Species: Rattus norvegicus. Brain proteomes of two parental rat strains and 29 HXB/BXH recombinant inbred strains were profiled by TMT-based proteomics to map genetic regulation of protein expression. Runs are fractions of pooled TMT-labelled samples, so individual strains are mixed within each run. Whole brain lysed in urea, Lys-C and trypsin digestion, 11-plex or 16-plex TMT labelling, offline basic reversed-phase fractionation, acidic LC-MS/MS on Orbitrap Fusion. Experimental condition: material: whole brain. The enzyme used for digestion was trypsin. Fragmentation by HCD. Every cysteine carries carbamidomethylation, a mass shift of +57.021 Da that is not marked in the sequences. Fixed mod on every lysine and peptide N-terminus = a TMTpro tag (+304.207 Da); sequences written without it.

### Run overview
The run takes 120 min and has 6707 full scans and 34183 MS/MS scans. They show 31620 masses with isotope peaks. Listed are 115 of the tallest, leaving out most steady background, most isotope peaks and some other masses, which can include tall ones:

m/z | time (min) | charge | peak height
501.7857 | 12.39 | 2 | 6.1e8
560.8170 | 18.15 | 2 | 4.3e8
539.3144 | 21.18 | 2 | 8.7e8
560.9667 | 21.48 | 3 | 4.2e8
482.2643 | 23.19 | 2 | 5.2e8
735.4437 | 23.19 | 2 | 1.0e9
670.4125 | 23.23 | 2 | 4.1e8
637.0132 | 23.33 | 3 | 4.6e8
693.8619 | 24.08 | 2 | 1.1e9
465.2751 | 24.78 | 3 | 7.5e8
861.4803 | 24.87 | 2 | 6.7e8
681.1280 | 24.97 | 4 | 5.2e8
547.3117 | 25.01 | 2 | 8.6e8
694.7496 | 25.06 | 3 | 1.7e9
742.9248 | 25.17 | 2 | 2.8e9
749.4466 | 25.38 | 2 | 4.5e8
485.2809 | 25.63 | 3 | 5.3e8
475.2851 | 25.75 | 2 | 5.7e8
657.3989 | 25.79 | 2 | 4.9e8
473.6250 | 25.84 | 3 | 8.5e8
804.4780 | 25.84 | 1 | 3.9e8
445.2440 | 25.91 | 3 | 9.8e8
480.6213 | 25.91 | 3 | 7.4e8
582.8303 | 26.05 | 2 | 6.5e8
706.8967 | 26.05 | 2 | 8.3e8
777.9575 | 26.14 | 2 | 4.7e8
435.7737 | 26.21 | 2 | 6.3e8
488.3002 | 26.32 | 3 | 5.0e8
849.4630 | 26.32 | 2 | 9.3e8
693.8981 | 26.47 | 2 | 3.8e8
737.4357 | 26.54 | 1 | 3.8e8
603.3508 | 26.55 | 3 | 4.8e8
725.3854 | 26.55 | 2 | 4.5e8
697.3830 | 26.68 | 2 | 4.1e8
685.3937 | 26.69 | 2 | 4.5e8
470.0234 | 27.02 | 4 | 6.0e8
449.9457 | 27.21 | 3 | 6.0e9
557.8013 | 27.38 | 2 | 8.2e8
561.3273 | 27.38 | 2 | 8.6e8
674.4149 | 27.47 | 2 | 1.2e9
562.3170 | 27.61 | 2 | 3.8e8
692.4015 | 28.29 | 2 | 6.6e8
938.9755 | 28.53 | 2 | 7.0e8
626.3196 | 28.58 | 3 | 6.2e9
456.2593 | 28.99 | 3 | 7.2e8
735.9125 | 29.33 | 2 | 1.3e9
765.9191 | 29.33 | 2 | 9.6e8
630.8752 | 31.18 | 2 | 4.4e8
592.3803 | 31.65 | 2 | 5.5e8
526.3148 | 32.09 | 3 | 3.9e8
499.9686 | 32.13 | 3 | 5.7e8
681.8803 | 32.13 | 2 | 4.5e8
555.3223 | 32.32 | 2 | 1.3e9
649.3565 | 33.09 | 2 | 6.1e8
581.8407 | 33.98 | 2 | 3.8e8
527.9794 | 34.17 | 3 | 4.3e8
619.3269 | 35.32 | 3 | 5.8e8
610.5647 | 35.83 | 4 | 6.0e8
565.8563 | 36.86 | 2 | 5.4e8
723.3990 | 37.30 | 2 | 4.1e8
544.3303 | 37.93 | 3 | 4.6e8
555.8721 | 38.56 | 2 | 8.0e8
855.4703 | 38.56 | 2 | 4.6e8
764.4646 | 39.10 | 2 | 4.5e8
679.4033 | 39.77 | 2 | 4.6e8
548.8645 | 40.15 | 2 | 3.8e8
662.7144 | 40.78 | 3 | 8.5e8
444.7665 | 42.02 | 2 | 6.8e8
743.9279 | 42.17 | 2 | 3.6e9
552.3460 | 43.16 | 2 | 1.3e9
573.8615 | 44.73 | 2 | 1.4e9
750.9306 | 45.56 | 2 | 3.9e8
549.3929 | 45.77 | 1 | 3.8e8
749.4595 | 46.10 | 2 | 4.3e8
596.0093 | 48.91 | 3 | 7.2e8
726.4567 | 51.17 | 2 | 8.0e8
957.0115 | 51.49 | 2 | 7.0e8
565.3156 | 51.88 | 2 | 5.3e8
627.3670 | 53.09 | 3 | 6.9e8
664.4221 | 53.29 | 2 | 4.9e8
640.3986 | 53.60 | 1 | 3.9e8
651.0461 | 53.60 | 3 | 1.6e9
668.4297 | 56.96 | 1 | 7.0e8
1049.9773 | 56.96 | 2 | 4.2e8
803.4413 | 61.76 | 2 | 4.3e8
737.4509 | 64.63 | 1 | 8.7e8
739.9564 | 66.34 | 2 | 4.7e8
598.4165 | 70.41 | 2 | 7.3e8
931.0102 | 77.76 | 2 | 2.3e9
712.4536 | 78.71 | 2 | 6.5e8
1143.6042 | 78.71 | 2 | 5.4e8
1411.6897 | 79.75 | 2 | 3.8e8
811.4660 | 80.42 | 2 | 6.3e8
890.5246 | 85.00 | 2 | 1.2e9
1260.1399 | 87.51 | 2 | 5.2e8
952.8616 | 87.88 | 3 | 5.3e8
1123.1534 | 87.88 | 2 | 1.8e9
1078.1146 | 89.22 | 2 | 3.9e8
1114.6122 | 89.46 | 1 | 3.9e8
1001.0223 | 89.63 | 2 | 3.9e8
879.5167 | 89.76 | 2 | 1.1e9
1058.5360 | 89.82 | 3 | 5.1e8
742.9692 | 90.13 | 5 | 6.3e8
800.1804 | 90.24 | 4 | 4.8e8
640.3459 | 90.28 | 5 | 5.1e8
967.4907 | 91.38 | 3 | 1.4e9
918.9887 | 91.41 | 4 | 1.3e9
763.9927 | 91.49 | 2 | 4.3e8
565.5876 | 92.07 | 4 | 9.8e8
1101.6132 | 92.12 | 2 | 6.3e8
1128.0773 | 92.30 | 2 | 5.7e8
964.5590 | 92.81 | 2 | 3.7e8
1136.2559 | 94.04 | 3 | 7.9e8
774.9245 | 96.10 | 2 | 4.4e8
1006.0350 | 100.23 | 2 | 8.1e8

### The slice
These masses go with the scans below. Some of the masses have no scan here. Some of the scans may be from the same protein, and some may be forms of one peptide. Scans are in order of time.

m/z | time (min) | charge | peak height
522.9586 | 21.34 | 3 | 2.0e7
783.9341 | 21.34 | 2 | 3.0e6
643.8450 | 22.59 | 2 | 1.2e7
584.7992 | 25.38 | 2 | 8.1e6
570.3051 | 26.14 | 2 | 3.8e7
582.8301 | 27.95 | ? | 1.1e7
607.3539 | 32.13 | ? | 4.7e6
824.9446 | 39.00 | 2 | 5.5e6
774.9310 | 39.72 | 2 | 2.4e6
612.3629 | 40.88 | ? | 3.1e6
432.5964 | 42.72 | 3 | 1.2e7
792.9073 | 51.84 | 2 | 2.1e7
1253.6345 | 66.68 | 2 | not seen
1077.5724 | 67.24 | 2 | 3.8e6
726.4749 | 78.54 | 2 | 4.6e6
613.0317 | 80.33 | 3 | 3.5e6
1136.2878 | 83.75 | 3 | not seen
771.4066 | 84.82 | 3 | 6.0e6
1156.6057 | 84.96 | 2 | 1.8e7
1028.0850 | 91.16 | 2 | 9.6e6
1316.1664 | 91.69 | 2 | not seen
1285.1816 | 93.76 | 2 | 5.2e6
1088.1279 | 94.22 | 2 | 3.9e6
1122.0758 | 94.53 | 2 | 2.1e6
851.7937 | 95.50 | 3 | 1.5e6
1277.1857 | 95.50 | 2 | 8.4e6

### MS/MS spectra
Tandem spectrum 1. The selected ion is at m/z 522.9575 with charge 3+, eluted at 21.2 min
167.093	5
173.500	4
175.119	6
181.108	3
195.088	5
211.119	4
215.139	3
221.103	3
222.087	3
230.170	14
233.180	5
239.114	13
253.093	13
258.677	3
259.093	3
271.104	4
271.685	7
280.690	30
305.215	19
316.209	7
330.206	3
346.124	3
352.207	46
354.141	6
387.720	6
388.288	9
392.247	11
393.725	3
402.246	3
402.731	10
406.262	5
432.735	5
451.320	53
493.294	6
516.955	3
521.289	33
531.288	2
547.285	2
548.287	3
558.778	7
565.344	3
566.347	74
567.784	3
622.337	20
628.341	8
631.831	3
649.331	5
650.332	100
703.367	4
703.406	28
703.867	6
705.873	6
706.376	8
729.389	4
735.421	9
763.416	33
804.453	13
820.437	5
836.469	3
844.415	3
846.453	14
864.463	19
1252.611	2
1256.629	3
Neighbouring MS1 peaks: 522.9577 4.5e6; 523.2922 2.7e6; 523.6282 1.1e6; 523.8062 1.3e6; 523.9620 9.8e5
Peak identities:
451.320 y1
566.347 y2
703.406 y3
352.207 y3²⁺
804.453 y4
402.731 y4²⁺
392.247 b1
521.289 b2
650.332 b3
763.416 b4
864.463 b5
558.778 b7²⁺
393.725 y4-H2O²⁺
846.453 b5-H2O
493.294 a2
622.337 a3
735.421 a4
836.469 a5
516.955 precursor-H2O³⁺
211.119 int TH-CO
215.139 int IT
221.103 int TH-H2O
239.114 int TH
253.093 int HD
259.093 int EE
354.141 int THD
305.215 tag ion
Peptide matches:
1. SEEITHDK, 99%
Source protein: E3 ubiquitin-protein ligase (Ubr1, D5MTG9)

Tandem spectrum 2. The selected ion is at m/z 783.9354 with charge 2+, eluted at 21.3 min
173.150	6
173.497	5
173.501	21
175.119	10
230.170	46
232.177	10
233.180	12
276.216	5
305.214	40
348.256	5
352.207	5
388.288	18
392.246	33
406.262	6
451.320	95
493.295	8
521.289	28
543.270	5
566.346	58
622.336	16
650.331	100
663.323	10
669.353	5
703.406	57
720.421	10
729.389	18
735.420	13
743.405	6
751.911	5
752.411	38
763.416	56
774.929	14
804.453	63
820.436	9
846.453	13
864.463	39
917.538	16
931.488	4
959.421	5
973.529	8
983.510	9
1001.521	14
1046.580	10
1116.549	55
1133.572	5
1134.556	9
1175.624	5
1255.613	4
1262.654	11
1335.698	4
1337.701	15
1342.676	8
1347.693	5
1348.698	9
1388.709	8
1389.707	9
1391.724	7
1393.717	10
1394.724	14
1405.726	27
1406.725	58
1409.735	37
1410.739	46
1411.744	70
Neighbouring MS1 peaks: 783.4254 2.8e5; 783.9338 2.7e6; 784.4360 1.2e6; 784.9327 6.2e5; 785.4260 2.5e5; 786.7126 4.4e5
Same neutral mass as scan 1, at another charge and at about the same time. Shared peaks include that scan's b2, b3, b4, b5, y1, y2, y3 and y4.
Peak identities:
451.320 y1
566.346 y2
703.406 y3
804.453 y4
917.538 y5
1046.580 y6
1175.624 y7
392.246 b1
521.289 b2
650.331 b3
763.416 b4
864.463 b5
1001.521 b6
1116.549 b7
846.453 b5-H2O
983.510 b6-H2O
493.295 a2
622.336 a3
735.420 a4
973.529 a6
774.929 precursor-H2O²⁺
305.214 tag ion
Peptide matches:
1. SEEITHDK, 99%
Source protein: E3 ubiquitin-protein ligase (Ubr1, D5MTG9)

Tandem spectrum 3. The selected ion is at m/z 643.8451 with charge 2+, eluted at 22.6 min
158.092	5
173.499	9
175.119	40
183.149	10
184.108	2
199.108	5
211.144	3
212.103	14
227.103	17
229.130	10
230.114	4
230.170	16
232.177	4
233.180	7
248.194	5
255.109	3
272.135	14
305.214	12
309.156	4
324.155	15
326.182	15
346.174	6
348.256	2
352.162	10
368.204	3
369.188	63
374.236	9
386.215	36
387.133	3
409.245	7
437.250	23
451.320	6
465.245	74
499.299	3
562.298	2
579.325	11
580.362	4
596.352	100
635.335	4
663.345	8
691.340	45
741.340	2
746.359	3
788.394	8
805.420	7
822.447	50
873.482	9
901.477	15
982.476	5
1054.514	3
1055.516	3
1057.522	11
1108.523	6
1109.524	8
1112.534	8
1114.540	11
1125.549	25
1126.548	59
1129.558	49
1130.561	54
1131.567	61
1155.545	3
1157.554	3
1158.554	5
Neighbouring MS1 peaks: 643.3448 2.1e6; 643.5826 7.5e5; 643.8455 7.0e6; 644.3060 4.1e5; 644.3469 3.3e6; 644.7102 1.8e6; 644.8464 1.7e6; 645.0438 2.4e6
Peak identities:
175.119 y1
386.215 y3
499.299 y4
596.352 y5
822.447 y7
465.245 b1
562.298 b2
691.340 b3
788.394 b4
901.477 b5
158.092 y1-NH3
272.135 y2-NH3
368.204 y3-H2O
369.188 y3-NH3
579.325 y5-NH3
805.420 y7-NH3
437.250 a1
663.345 a3
873.482 a5
635.335 precursor-NH3²⁺
183.149 int PI-CO
184.108 int PN-CO
199.108 int PE-CO
211.144 int PI
212.103 int PN
227.103 int PE
324.155 int PEP
305.214 tag ion
Peptide matches:
1. CPEPIPNR, 99%
Source protein: Choline/ethanolamine kinase (Chkb, O54783)

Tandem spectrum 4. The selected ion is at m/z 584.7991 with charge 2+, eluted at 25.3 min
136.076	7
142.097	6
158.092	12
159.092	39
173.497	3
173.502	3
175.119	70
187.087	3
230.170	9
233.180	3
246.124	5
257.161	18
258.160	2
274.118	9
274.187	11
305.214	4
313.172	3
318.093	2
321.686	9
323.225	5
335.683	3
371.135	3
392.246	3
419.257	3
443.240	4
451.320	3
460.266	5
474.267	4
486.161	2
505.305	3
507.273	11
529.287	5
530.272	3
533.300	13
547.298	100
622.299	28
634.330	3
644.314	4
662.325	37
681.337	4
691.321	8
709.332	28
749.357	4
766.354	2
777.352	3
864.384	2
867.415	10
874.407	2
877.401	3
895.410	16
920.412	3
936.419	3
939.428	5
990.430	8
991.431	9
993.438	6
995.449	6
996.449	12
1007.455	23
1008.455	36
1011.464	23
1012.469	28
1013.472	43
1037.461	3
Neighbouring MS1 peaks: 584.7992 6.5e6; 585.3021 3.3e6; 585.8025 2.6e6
Peak identities:
175.119 y1
274.187 y2
460.266 y3
547.298 y4
634.330 y5
749.357 y6
622.299 b3
709.332 b4
895.410 b5
158.092 y1-NH3
257.161 y2-NH3
443.240 y3-NH3
529.287 y4-H2O
530.272 y4-NH3
691.321 b4-H2O
877.401 b5-H2O
392.246 a1
507.273 a2
681.337 a4
867.415 a5
246.124 int SW-CO
274.118 int SW
159.092 immonium W
305.214 tag ion
Peptide matches:
1. DDSSWVR, 99%
Source protein: Dystonin (Dst, A0A8I5ZQD4)

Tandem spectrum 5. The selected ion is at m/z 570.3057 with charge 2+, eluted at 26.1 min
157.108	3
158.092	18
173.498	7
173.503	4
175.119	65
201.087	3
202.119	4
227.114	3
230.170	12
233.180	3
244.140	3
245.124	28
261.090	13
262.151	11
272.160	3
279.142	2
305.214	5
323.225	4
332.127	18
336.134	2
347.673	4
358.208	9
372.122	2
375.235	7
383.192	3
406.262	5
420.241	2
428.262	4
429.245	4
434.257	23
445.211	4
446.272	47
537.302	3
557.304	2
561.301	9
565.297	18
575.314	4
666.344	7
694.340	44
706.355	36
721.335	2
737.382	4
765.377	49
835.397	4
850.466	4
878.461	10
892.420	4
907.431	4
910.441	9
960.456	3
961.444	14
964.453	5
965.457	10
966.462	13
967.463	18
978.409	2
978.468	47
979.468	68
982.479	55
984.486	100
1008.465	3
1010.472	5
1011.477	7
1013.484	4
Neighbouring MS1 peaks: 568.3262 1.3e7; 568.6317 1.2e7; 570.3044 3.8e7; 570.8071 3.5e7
Peak identities:
175.119 y1
262.151 y2
375.235 y3
446.272 y4
575.314 y5
706.355 y6
434.257 b1
565.297 b2
694.340 b3
765.377 b4
878.461 b5
157.108 y1-H2O
158.092 y1-NH3
244.140 y2-H2O
245.124 y2-NH3
358.208 y3-NH3
428.262 y4-H2O
429.245 y4-NH3
557.304 y5-H2O
406.262 a1
537.302 a2
666.344 a3
737.382 a4
850.466 a5
561.301 precursor-H2O²⁺
201.087 int EA
261.090 int ME
272.160 int ALS
332.127 int MEA
445.211 int MEAL
305.214 tag ion
Peptide matches:
1. EMEALSR, 99%
Source protein: Monocarboxylate transporter 2 (Slc16a7, Q63344)

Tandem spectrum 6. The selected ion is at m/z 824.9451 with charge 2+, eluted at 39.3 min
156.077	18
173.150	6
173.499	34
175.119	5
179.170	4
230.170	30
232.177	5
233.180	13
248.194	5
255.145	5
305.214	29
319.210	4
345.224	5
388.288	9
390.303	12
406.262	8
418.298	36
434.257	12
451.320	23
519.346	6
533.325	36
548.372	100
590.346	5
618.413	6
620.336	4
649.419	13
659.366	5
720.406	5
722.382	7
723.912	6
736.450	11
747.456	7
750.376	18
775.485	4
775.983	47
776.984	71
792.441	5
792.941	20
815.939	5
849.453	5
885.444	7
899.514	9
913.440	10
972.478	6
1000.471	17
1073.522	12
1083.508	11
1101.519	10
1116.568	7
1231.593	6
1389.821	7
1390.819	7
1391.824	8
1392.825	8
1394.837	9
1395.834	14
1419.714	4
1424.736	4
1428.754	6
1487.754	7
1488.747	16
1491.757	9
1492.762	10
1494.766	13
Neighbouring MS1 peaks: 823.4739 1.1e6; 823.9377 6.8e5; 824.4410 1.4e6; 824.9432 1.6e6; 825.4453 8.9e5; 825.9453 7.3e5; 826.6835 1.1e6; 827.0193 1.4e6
Peak identities:
451.320 y1
548.372 y2
649.419 y3
736.450 y4
899.514 y5
1116.568 y7
1231.593 y8
418.298 b1
533.325 b2
590.346 b3
750.376 b4
913.440 b5
1000.471 b6
1101.519 b7
1083.508 b7-H2O
390.303 a1
722.382 a4
885.444 a5
972.478 a6
1073.522 a7
815.939 precursor-H2O²⁺
305.214 tag ion
Peptide matches:
1. LDGCYSTPK, 99%
Source protein: Alpha-N-acetylgalactosaminidase (Naga, Q66H12)

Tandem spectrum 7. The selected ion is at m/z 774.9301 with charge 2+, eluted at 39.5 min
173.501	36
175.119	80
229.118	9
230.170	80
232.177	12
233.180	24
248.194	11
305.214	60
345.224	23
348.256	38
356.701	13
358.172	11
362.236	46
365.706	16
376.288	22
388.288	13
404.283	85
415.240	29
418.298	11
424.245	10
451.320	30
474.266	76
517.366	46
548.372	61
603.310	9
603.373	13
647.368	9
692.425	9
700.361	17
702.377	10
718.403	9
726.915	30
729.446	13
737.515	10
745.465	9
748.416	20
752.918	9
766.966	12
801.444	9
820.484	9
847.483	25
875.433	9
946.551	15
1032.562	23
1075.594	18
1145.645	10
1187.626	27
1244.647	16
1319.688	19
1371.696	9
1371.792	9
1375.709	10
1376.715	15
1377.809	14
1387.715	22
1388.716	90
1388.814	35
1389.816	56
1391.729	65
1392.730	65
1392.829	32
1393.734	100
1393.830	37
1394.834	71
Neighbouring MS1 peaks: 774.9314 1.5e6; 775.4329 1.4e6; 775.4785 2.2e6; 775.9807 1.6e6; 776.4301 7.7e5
Peak identities:
175.119 y1
474.266 y4
603.310 y5
702.377 y6
801.444 y7
1187.626 y11
362.236 b1
647.368 b4
748.416 b5
847.483 b6
946.551 b7
1075.594 b8
358.172 y3-NH3
305.214 tag ion
Peptide matches:
1. GPSTTVVEVAER, 99%
Source protein: 3',5'-cyclic-AMP phosphodiesterase 4A (Pde4a, P54748)

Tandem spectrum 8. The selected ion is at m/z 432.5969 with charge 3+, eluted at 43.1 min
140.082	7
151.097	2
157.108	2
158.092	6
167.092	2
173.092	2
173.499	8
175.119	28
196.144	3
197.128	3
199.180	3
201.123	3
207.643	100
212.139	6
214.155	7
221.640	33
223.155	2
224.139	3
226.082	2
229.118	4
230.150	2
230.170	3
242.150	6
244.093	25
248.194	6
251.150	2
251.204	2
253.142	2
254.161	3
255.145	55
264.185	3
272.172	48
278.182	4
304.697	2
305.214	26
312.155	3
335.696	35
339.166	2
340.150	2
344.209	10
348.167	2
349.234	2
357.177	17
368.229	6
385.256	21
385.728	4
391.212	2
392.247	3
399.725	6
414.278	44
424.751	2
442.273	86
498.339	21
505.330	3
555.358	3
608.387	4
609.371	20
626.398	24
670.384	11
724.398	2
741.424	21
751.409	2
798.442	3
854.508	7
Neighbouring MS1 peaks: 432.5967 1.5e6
Peak identities:
175.119 y1
272.172 y2
385.256 y3
498.339 y4
626.398 y5
741.424 y6
854.508 y7
442.273 b1
221.640 b1²⁺
555.358 b2
278.182 b2²⁺
670.384 b3
335.696 b3²⁺
798.442 b4
399.725 b4²⁺
157.108 y1-H2O
158.092 y1-NH3
254.161 y2-H2O
255.145 y2-NH3
368.229 y3-NH3
609.371 y5-NH3
724.398 y6-NH3
391.212 b4-NH3²⁺
414.278 a1
201.123 int LD-CO
214.155 int QI-CO
229.118 int LD
242.150 int QI
244.093 int DQ
357.177 int LDQ
305.214 tag ion
Peptide matches:
1. HLDQIIPR, 99%
Source protein: Stalled ribosome sensor GCN1 (Gcn1, F1LRI5)

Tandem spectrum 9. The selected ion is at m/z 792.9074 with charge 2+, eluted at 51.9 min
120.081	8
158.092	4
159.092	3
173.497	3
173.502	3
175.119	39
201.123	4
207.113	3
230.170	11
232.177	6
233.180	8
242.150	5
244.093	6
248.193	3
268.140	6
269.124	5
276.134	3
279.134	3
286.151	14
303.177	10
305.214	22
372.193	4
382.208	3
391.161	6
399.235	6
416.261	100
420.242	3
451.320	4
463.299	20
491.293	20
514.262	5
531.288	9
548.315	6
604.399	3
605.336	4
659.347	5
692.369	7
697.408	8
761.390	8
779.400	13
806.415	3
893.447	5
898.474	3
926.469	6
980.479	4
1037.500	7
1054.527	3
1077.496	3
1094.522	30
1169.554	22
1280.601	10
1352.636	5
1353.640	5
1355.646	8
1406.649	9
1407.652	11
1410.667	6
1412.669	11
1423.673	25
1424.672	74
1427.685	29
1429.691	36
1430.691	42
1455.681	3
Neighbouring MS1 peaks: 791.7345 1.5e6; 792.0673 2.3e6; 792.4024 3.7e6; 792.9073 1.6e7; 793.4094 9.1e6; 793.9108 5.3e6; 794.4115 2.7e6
Peak identities:
175.119 y1
303.177 y2
416.261 y3
531.288 y4
659.347 y5
806.415 y6
893.447 y7
980.479 y8
1037.500 y9
1094.522 y10
491.293 b1
548.315 b2
605.336 b3
692.369 b4
779.400 b5
926.469 b6
1054.527 b7
1169.554 b8
158.092 y1-NH3
286.151 y2-NH3
399.235 y3-NH3
514.262 y4-NH3
1077.496 y10-NH3
761.390 b5-H2O
463.299 a1
898.474 a6
242.150 int IQ
244.093 int QD
276.134 int FQ
391.161 int FQD
120.081 immonium F
159.092 immonium W
305.214 tag ion
Peptide matches:
1. WGGSSFQDIQR, 99%
Source protein: Leucine-rich glioma-inactivated protein 1 (Lgi1, Q8K4Y5)

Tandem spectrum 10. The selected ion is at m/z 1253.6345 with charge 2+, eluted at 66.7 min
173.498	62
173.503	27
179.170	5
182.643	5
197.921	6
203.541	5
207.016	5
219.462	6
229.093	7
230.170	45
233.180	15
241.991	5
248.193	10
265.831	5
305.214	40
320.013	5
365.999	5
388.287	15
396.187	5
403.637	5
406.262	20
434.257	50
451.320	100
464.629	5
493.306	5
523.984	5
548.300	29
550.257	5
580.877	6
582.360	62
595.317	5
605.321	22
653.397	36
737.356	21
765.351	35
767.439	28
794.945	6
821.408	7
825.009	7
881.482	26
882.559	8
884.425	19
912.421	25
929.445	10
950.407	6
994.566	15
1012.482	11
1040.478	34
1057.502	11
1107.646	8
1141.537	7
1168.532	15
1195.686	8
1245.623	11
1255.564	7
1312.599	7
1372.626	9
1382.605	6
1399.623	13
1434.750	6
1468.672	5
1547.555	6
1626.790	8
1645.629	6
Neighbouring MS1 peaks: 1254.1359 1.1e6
Peak identities:
451.320 y1
582.360 y2
653.397 y3
767.439 y4
881.482 y5
994.566 y6
1107.646 y7
434.257 b1
548.300 b2
605.321 b3
765.351 b4
912.421 b5
1040.478 b6
1168.532 b7
1255.564 b8
1312.599 b9
1399.623 b10
1382.605 b10-NH3
406.262 a1
737.356 a4
884.425 a5
1012.482 a6
229.093 int NN
305.214 tag ion
Peptide matches:
1. ENGCFQQSGSLLNNAMK, 99%
Source protein: Alpha-1-macroglobulin (A1m, Q63041)

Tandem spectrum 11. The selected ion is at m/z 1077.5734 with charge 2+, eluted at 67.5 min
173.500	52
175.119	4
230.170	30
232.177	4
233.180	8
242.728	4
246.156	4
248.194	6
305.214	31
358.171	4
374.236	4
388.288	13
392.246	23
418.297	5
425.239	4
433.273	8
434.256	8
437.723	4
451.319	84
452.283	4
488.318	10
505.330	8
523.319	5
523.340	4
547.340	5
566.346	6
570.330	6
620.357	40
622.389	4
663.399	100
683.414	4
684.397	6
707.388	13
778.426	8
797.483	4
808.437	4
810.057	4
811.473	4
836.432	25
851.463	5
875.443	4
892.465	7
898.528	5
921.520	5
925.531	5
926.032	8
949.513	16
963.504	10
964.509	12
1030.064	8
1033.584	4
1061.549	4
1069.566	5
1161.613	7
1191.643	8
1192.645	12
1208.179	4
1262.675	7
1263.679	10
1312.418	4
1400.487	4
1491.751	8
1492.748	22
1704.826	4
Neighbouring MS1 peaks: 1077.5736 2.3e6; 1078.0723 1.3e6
Peak identities:
451.319 y1
566.346 y2
663.399 y3
778.426 y4
892.465 y5
963.504 y6
392.246 b1
505.330 b2
620.357 b3
707.388 b4
836.432 b5
949.513 b6
1191.643 b8
1262.675 b9
1491.751 b11
875.443 y5-NH3
808.437 a5
921.520 a6
305.214 tag ion
964.509 y6 iso1
1263.679 b9 iso1
Peptide matches:
1. SLDSELEIANDPDK, 99%
Source protein: Dystonin (Dst, A0A8I5ZQD4)

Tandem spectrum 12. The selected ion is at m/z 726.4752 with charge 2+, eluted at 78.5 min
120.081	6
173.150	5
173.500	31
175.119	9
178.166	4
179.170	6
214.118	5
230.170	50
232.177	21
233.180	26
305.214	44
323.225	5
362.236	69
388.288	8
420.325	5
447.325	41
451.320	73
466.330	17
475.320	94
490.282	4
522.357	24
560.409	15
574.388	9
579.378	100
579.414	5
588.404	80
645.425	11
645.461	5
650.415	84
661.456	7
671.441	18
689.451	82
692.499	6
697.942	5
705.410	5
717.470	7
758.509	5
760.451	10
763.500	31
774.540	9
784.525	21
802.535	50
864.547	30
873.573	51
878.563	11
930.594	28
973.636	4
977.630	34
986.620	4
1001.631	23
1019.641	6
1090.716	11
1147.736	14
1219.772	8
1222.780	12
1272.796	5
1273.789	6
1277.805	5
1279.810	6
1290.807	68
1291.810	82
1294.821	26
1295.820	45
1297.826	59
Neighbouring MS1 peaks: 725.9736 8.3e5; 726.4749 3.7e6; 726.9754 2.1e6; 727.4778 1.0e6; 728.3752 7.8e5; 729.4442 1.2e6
Peak identities:
451.320 y1
522.357 y2
650.415 y3
763.500 y4
864.547 y5
977.630 y6
475.320 b2
588.404 b3
689.451 b4
802.535 b5
930.594 b6
1001.631 b7
671.441 b4-H2O
784.525 b5-H2O
447.325 a2
560.409 a3
661.456 a4
774.540 a5
973.636 a7
717.470 precursor-H2O²⁺
305.214 tag ion
Peptide matches:
1. LGITIQAK, 45%

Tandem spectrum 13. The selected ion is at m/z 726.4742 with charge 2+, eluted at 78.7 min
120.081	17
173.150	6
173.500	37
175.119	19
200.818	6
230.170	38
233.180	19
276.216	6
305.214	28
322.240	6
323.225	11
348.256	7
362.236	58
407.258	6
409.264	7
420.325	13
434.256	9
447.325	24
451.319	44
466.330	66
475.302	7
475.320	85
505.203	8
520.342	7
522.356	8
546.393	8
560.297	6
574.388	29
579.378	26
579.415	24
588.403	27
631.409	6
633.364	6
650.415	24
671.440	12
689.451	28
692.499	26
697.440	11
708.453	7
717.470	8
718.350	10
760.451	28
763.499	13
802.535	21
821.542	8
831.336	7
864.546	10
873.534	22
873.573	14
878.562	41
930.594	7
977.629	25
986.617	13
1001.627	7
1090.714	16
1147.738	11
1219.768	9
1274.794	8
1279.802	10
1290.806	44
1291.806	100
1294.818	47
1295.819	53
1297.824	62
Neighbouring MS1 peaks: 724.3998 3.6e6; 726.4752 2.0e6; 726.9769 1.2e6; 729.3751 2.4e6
Peak identities:
451.319 y1
522.356 y2
763.499 y4
864.546 y5
977.629 y6
1090.714 y7
362.236 b1
475.320 b2
588.403 b3
689.451 b4
930.594 b6
1001.627 b7
671.440 b4-H2O
447.325 a2
717.470 precursor-H2O²⁺
305.214 tag ion
Peptide matches:
1. GLITQIAK, 20%
2. LGITIQAK, 20%
3. LGITQIAK, 20%
Two adjacent residues could be the other way round.

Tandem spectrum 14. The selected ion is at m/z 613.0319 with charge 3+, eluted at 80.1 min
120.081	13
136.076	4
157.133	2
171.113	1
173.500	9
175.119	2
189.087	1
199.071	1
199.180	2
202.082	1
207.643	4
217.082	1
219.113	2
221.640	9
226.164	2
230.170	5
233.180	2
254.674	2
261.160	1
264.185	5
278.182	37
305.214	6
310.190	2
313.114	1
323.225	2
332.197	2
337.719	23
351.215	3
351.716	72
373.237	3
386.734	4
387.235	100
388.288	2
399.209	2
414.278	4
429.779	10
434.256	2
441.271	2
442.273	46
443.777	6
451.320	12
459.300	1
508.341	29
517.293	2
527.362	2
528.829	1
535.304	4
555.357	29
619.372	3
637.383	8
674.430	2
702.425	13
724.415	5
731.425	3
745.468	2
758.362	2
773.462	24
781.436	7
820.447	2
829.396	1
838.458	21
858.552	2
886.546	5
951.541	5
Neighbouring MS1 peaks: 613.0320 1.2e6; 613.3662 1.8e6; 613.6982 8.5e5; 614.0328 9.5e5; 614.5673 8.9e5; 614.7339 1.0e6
Peak identities:
451.320 y1
226.164 y1²⁺
508.341 y2
254.674 y2²⁺
637.383 y3
724.415 y4
781.436 y5
838.458 y6
951.541 y7
442.273 b1
221.640 b1²⁺
555.357 b2
278.182 b2²⁺
702.425 b3
351.716 b3²⁺
773.462 b4
387.235 b4²⁺
886.546 b5
443.777 b5²⁺
528.829 b7²⁺
619.372 y3-H2O
310.190 y3-H2O²⁺
820.447 y6-H2O
414.278 a1
527.362 a2
674.430 a3
745.468 a4
858.552 a5
171.113 int LG
189.087 int SE-CO
199.071 int SE-H2O
202.082 int GGS
217.082 int SE
219.113 int FA
261.160 int LF
332.197 int LFA
120.081 immonium F
305.214 tag ion
Peptide matches:
1. HLFAILGGSEGK, 99%
Source protein: Stalled ribosome sensor GCN1 (Gcn1, F1LRI5)

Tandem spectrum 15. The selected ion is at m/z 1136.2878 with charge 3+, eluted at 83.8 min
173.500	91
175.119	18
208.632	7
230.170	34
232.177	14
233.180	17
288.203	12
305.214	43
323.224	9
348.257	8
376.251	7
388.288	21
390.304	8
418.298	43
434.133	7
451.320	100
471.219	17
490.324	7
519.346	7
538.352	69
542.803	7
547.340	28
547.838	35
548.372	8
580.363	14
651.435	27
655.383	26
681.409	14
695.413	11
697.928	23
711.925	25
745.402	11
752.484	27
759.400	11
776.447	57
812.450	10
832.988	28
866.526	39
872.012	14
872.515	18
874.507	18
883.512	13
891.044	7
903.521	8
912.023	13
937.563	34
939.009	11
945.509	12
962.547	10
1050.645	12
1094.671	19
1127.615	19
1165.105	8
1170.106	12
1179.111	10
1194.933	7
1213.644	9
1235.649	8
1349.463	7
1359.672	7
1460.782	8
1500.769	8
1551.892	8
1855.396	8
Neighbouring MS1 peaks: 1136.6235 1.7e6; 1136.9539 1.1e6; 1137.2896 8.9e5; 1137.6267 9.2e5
Peak identities:
451.320 y1
538.352 y2
651.435 y3
752.484 y4
866.526 y5
937.563 y6
1050.645 y7
418.298 b1
490.324 b3²⁺
1094.671 b4
547.838 b4²⁺
655.383 b7²⁺
711.925 b8²⁺
1551.892 b9
776.447 b9²⁺
832.988 b10²⁺
883.512 b11²⁺
912.023 b12²⁺
962.547 b13²⁺
1179.111 b17²⁺
1235.649 b18²⁺
874.507 b11-H2O²⁺
1170.106 b17-H2O²⁺
390.304 a1
434.133 int GSCE
305.214 tag ion
Peptide matches:
1. IKEDGTGIELTGTGSCEIANTLSK, 98%
Source protein: Alpha-1-macroglobulin (A1m, Q63041)

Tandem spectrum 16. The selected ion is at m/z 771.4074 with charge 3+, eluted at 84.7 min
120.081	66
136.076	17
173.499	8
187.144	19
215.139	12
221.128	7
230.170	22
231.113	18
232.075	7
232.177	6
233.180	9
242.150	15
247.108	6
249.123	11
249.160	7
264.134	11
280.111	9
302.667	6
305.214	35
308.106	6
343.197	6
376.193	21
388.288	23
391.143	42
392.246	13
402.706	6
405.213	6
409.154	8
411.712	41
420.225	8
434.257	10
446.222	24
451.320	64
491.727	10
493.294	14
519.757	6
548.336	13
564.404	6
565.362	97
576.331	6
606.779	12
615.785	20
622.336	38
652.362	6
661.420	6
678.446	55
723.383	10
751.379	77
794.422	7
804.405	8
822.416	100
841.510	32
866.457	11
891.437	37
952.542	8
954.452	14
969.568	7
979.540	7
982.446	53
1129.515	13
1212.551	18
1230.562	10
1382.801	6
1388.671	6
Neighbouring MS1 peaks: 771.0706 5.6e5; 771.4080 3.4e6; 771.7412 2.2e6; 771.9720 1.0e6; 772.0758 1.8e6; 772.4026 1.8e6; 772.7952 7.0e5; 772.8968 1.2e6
Peak identities:
451.320 y1
565.362 y2
678.446 y3
841.510 y4
969.568 y5
392.246 b1
493.294 b2
622.336 b3
751.379 b4
822.416 b5
982.446 b6
1129.515 b7
1230.562 b8
548.336 y2-NH3
661.420 y3-NH3
952.542 y5-NH3
804.405 b5-H2O
1212.551 b8-H2O
723.383 a4
794.422 a5
954.452 a6
187.144 int TL-CO
215.139 int TL
221.128 int FT-CO
231.113 int FT-H2O
232.075 int AC
242.150 int LQ
249.123 int FT
280.111 int CF-CO
308.106 int CF
343.197 int TLQ
391.143 int CFT-H2O
405.213 int LQY
409.154 int CFT
120.081 immonium F
136.076 immonium Y
305.214 tag ion
Peptide matches:
1. STEEACFTLQYLNK, 99%
Source protein: Microtubule-associated protein 1B (Map1b, P15205)

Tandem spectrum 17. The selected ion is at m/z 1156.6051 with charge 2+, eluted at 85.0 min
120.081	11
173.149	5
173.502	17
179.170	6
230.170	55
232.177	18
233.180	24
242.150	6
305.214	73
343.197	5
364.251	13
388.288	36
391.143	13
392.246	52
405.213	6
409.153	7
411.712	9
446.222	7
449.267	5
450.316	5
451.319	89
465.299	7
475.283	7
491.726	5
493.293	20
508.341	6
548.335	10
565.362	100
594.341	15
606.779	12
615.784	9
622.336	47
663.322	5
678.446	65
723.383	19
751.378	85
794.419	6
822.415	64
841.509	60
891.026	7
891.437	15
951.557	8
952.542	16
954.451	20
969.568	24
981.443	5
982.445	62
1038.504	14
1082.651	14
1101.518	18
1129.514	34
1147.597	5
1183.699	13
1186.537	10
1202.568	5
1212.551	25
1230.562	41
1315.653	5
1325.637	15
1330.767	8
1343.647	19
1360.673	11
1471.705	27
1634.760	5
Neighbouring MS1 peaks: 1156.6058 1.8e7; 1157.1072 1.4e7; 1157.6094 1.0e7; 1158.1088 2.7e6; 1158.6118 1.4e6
The same neutral mass as scan 16, at another charge and at about the same time. Shared peaks include that scan's b6, b7, b8, y1, y2, y3, y4 and y5.
Peak identities:
451.319 y1
565.362 y2
678.446 y3
841.509 y4
969.568 y5
1082.651 y6
1183.699 y7
1330.767 y8
392.246 b1
493.293 b2
622.336 b3
751.378 b4
822.415 b5
982.445 b6
1129.514 b7
1230.562 b8
1343.647 b9
1471.705 b10
1634.760 b11
548.335 y2-NH3
952.542 y5-NH3
475.283 b2-H2O
1212.551 b8-H2O
1325.637 b9-H2O
364.251 a1
465.299 a2
594.341 a3
723.383 a4
794.419 a5
954.451 a6
1101.518 a7
1202.568 a8
1315.653 a9
1147.597 precursor-H2O²⁺
242.150 int LQ
343.197 int TLQ
391.143 int CFT-H2O
405.213 int LQY
409.153 int CFT
120.081 immonium F
305.214 tag ion
Peptide matches:
1. STEEACFTLQYLNK, 99%
Source protein: Microtubule-associated protein 1B (Map1b, P15205)

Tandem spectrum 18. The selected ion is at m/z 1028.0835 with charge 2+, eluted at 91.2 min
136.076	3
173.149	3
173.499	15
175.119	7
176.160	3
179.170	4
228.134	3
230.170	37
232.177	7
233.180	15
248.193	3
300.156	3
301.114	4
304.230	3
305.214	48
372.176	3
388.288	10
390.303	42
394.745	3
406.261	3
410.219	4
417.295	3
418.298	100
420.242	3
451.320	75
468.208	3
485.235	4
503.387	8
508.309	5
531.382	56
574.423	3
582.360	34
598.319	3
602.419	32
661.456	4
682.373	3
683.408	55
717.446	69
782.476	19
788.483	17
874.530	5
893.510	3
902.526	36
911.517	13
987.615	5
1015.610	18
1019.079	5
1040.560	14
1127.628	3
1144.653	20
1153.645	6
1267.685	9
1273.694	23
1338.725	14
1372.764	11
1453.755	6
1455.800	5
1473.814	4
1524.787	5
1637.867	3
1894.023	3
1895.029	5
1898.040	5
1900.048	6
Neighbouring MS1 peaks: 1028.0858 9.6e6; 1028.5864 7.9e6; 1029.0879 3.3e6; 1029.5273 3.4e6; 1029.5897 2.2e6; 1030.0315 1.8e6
Peak identities:
451.320 y1
582.360 y2
683.408 y3
782.476 y4
911.517 y5
1040.560 y6
1153.645 y7
1267.685 y8
1338.725 y9
1453.755 y10
1524.787 y11
1637.867 y12
418.298 b1
531.382 b2
602.419 b3
717.446 b4
788.483 b5
902.526 b6
1015.610 b7
1144.653 b8
1273.694 b9
1372.764 b10
1473.814 b11
893.510 y5-H2O
1127.628 b8-NH3
1455.800 b11-H2O
390.303 a1
503.387 a2
574.423 a3
874.530 a6
987.615 a7
1019.079 precursor-H2O²⁺
228.134 int NL
300.156 int LAD
301.114 int DAN
372.176 int LEE
305.214 tag ion
Peptide matches:
1. LLADANLEEVTMK, 99%
Source protein: Protein DEK (Dek, Q6AXS3)

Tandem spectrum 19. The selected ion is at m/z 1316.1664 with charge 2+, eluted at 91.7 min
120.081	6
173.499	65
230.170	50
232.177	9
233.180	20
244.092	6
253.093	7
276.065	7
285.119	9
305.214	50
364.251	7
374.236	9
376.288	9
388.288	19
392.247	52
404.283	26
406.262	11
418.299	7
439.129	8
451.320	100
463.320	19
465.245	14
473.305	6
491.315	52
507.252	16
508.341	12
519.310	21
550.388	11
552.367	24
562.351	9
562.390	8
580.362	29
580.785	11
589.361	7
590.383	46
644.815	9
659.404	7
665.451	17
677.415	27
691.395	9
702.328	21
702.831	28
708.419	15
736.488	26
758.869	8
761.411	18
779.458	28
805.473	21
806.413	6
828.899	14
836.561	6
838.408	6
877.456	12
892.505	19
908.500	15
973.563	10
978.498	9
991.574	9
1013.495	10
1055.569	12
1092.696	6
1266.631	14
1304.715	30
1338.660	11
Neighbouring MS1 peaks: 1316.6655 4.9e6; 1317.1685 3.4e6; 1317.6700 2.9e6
Peak identities:
451.320 y1
580.362 y2
708.419 y3
779.458 y4
908.500 y5
1055.569 y6
392.247 b1
491.315 b2
590.383 b3
677.415 b4
805.473 b5
892.505 b6
991.574 b7
1266.631 b9
562.351 y2-H2O
691.395 y3-NH3
473.305 b2-H2O
659.404 b4-H2O
973.563 b7-H2O
364.251 a1
463.320 a2
562.390 a3
276.065 int CD
439.129 int CDY
120.081 immonium F
305.214 tag ion
Peptide matches:
1. SVVSQSVCDYFFEAQEK, 99%
Source protein: AP-3 complex subunit mu-1 (Ap3m1, P53676)

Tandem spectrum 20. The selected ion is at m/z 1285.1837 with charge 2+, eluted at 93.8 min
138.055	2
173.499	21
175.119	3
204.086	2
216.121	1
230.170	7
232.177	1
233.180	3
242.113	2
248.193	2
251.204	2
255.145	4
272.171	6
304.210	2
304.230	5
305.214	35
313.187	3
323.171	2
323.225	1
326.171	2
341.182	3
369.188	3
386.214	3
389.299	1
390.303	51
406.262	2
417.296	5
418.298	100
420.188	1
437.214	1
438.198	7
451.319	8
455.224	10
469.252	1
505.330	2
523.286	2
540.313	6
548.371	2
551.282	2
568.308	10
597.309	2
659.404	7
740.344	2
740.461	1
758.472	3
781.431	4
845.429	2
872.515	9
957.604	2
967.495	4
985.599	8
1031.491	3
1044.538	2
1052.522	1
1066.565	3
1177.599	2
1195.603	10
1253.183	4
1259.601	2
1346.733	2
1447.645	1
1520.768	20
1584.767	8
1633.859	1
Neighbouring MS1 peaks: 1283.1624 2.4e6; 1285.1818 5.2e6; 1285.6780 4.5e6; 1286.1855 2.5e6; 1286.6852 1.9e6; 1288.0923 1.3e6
Peak identities:
175.119 y1
272.171 y2
386.214 y3
845.429 y7
1031.491 y9
1259.601 y11
1584.767 y14
418.298 b1
659.404 b4
758.472 b5
872.515 b6
985.599 b7
255.145 y2-NH3
369.188 y3-NH3
469.252 y4-CH4SO
597.309 y5-CH4SO
781.431 y7-CH4SO
967.495 y9-CH4SO
1066.565 y10-CH4SO
1195.603 y11-CH4SO
1520.768 y14-CH4SO
1633.859 y15-CH4SO
740.461 b5-H2O
390.303 a1
957.604 a7
1253.183 precursor-CH4SO²⁺
242.113 int PGS
313.187 int ALQ
326.171 int PLD
341.182 int PGSV
455.224 int PGSVN
568.308 int PGSVNI
305.214 tag ion
Peptide matches:
1. IPGSVNIPLDEVGEALQM[Oxidation]NPR, 99%
Source protein: Thiosulfate sulfurtransferase like domain containing 3 (Tstd3, A0ABK0LHM8)

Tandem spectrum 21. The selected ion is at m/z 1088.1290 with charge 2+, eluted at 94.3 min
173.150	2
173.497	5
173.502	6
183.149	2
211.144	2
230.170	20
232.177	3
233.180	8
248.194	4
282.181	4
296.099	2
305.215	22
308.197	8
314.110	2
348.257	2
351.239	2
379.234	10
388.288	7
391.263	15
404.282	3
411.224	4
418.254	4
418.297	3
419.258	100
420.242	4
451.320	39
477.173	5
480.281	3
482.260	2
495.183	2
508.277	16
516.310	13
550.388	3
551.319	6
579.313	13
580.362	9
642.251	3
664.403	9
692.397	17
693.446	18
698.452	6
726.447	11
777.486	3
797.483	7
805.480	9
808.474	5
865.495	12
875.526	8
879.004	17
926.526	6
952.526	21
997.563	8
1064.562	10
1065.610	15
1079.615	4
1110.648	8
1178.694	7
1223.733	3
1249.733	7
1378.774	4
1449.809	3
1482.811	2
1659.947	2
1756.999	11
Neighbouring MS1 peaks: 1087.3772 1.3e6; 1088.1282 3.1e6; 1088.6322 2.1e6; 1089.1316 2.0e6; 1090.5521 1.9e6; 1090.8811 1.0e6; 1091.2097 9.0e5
Peak identities:
451.320 y1
580.362 y2
693.446 y3
808.474 y4
865.495 y5
952.526 y6
1065.610 y7
1178.694 y8
1249.733 y9
1378.774 y10
1449.809 y11
1659.947 y13
1756.999 y14
879.004 y14²⁺
419.258 b1
516.310 b2
726.447 b4
797.483 b5
926.526 b6
997.563 b7
1110.648 b8
1223.733 b9
1482.811 b12
391.263 a1
698.452 a4
1079.615 precursor-NH3²⁺
183.149 int PL-CO
211.144 int PL
282.181 int PLA
308.197 int PPL
379.234 int PPLA
411.224 int PLAE
482.260 int PLAEA
508.277 int PPLAE
579.313 int PPLAEA
305.215 tag ion
Peptide matches:
1. NPPLAEALLSGDLEK, 99%
Source protein: DNA damage inducible 1 homolog 2 (Ddi2, A0A8I5Y0Y2)

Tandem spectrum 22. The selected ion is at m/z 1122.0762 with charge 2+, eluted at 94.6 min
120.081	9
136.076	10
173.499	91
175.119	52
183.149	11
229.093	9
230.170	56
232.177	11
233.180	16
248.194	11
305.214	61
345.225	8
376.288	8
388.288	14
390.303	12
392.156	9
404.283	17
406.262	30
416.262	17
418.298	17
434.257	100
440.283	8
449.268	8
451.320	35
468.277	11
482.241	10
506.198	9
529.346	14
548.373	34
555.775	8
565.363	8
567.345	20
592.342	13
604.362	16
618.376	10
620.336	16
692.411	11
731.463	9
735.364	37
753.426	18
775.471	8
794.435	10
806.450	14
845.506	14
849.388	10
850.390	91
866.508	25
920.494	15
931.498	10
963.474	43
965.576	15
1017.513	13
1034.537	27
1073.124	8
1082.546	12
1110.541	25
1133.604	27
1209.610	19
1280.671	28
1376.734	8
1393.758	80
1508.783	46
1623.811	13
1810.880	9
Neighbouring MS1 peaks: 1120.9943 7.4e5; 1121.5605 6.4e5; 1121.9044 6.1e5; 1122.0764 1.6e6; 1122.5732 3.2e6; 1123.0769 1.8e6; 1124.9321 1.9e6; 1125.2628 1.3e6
Peak identities:
175.119 y1
345.225 y3
416.262 y4
529.346 y5
692.411 y6
806.450 y7
920.494 y8
1034.537 y9
1133.604 y10
1280.671 y11
1393.758 y12
1508.783 y13
1623.811 y14
434.257 b1
620.336 b2
735.364 b3
850.390 b4
963.474 b5
1110.541 b6
1209.610 b7
1017.513 y9-NH3
1376.734 y12-NH3
406.262 a1
592.342 a2
1082.546 a6
229.093 int NN
392.156 int NNY
506.198 int NNNY
120.081 immonium F
136.076 immonium Y
305.214 tag ion
Peptide matches:
1. EWDDLFVNNNYLAAVR, 99%
Source protein: TBC1 domain family member 5 (Tbc1d5, A0A0G2K712)

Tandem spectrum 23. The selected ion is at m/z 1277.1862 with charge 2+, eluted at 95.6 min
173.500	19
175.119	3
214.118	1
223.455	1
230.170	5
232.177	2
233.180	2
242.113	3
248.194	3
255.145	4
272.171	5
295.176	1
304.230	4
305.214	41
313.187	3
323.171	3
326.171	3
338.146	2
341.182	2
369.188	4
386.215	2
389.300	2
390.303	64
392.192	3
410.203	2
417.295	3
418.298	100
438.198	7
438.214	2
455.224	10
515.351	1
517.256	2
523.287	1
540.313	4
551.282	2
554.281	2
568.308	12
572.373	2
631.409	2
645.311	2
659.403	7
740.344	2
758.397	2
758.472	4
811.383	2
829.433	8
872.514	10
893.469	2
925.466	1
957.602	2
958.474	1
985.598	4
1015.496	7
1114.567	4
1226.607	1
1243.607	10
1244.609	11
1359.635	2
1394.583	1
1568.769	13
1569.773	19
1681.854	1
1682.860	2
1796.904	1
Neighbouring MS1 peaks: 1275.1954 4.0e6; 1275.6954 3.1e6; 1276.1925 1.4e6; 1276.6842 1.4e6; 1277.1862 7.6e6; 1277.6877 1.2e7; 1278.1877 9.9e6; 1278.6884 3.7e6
Compared with scan 20, the neutral mass is about 15.99 Da lighter. Recurring here: scan 20's b1, b4, b5, b6, b7, y1, y2 and y3. Moved by the same mass: scan 20's y7 to 829.433, y9 to 1015.496, y11 to 1243.607, y14 to 1568.769.
Peak identities:
175.119 y1
272.171 y2
386.215 y3
517.256 y4
645.311 y5
758.397 y6
829.433 y7
958.474 y8
1015.496 y9
1114.567 y10
1243.607 y11
1568.769 y14
1681.854 y15
418.298 b1
515.351 b2
572.373 b3
659.403 b4
758.472 b5
872.514 b6
985.598 b7
255.145 y2-NH3
369.188 y3-NH3
390.303 a1
631.409 a4
957.602 a7
214.118 int VN
242.113 int PGS
313.187 int ALQ
326.171 int PLD
341.182 int PGSV
455.224 int PGSVN
554.281 int PLDEV
568.308 int PGSVNI
305.214 tag ion
1244.609 y11 iso1
1569.773 y14 iso1
1682.860 y15 iso1
Peptide matches:
1. IPGSVNIPLDEVGEALQMNPR, 99%
Source protein: Thiosulfate sulfurtransferase like domain containing 3 (Tstd3, A0ABK0LHM8)

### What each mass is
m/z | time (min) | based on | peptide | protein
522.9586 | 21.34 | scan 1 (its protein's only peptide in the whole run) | SEEITHDK | Ubr1 (rests on one peptide)
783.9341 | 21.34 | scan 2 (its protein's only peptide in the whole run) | SEEITHDK | Ubr1 (rests on one peptide)
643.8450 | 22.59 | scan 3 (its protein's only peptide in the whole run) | CPEPIPNR | Chkb (rests on one peptide)
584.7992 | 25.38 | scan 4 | DDSSWVR | Dst
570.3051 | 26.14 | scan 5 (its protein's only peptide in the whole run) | EMEALSR | Slc16a7 (rests on one peptide)
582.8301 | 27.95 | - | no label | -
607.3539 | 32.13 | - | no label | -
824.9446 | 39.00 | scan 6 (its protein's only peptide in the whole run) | LDGCYSTPK | Naga (rests on one peptide)
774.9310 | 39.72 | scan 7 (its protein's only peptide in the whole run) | GPSTTVVEVAER | Pde4a (rests on one peptide)
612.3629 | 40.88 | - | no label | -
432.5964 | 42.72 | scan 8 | HLDQIIPR | Gcn1
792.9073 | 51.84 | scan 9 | WGGSSFQDIQR | Lgi1
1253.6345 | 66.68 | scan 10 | ENGCFQQSGSLLNNAMK | A1m
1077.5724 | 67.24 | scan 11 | SLDSELEIANDPDK | Dst
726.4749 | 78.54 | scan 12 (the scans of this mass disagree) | LGITIQAK (only a guess) | -
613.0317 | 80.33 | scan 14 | HLFAILGGSEGK | Gcn1
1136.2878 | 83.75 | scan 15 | IKEDGTGIELTGTGSCEIANTLSK | A1m
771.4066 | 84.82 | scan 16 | STEEACFTLQYLNK | Map1b
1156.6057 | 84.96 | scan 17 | STEEACFTLQYLNK | Map1b
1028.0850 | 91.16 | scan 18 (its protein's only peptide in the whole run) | LLADANLEEVTMK | Dek (rests on one peptide)
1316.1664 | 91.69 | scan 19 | SVVSQSVCDYFFEAQEK | Ap3m1
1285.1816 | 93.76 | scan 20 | IPGSVNIPLDEVGEALQM[Oxidation]NPR | Tstd3
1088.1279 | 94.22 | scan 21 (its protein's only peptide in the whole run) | NPPLAEALLSGDLEK | Ddi2 (rests on one peptide)
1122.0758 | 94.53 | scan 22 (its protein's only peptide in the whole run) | EWDDLFVNNNYLAAVR | Tbc1d5 (rests on one peptide)
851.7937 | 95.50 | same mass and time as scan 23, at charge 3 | IPGSVNIPLDEVGEALQMNPR | Tstd3
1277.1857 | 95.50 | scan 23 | IPGSVNIPLDEVGEALQMNPR | Tstd3

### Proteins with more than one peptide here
- Scans 4 and 11: 2 peptides of Dystonin (Dst, A0A8I5ZQD4). These scans cover residues 6819-6832 and 6980-6986 of its 7701 residues.
- Scans 8 and 14: 2 peptides of Stalled ribosome sensor GCN1 (Gcn1, F1LRI5). These scans cover residues 341-352 and 705-712 of its 2671 residues.
- Scans 10 and 15: 2 peptides of Alpha-1-macroglobulin (A1m, Q63041). These scans cover residues 325-348 and 1091-1107 of its 1500 residues.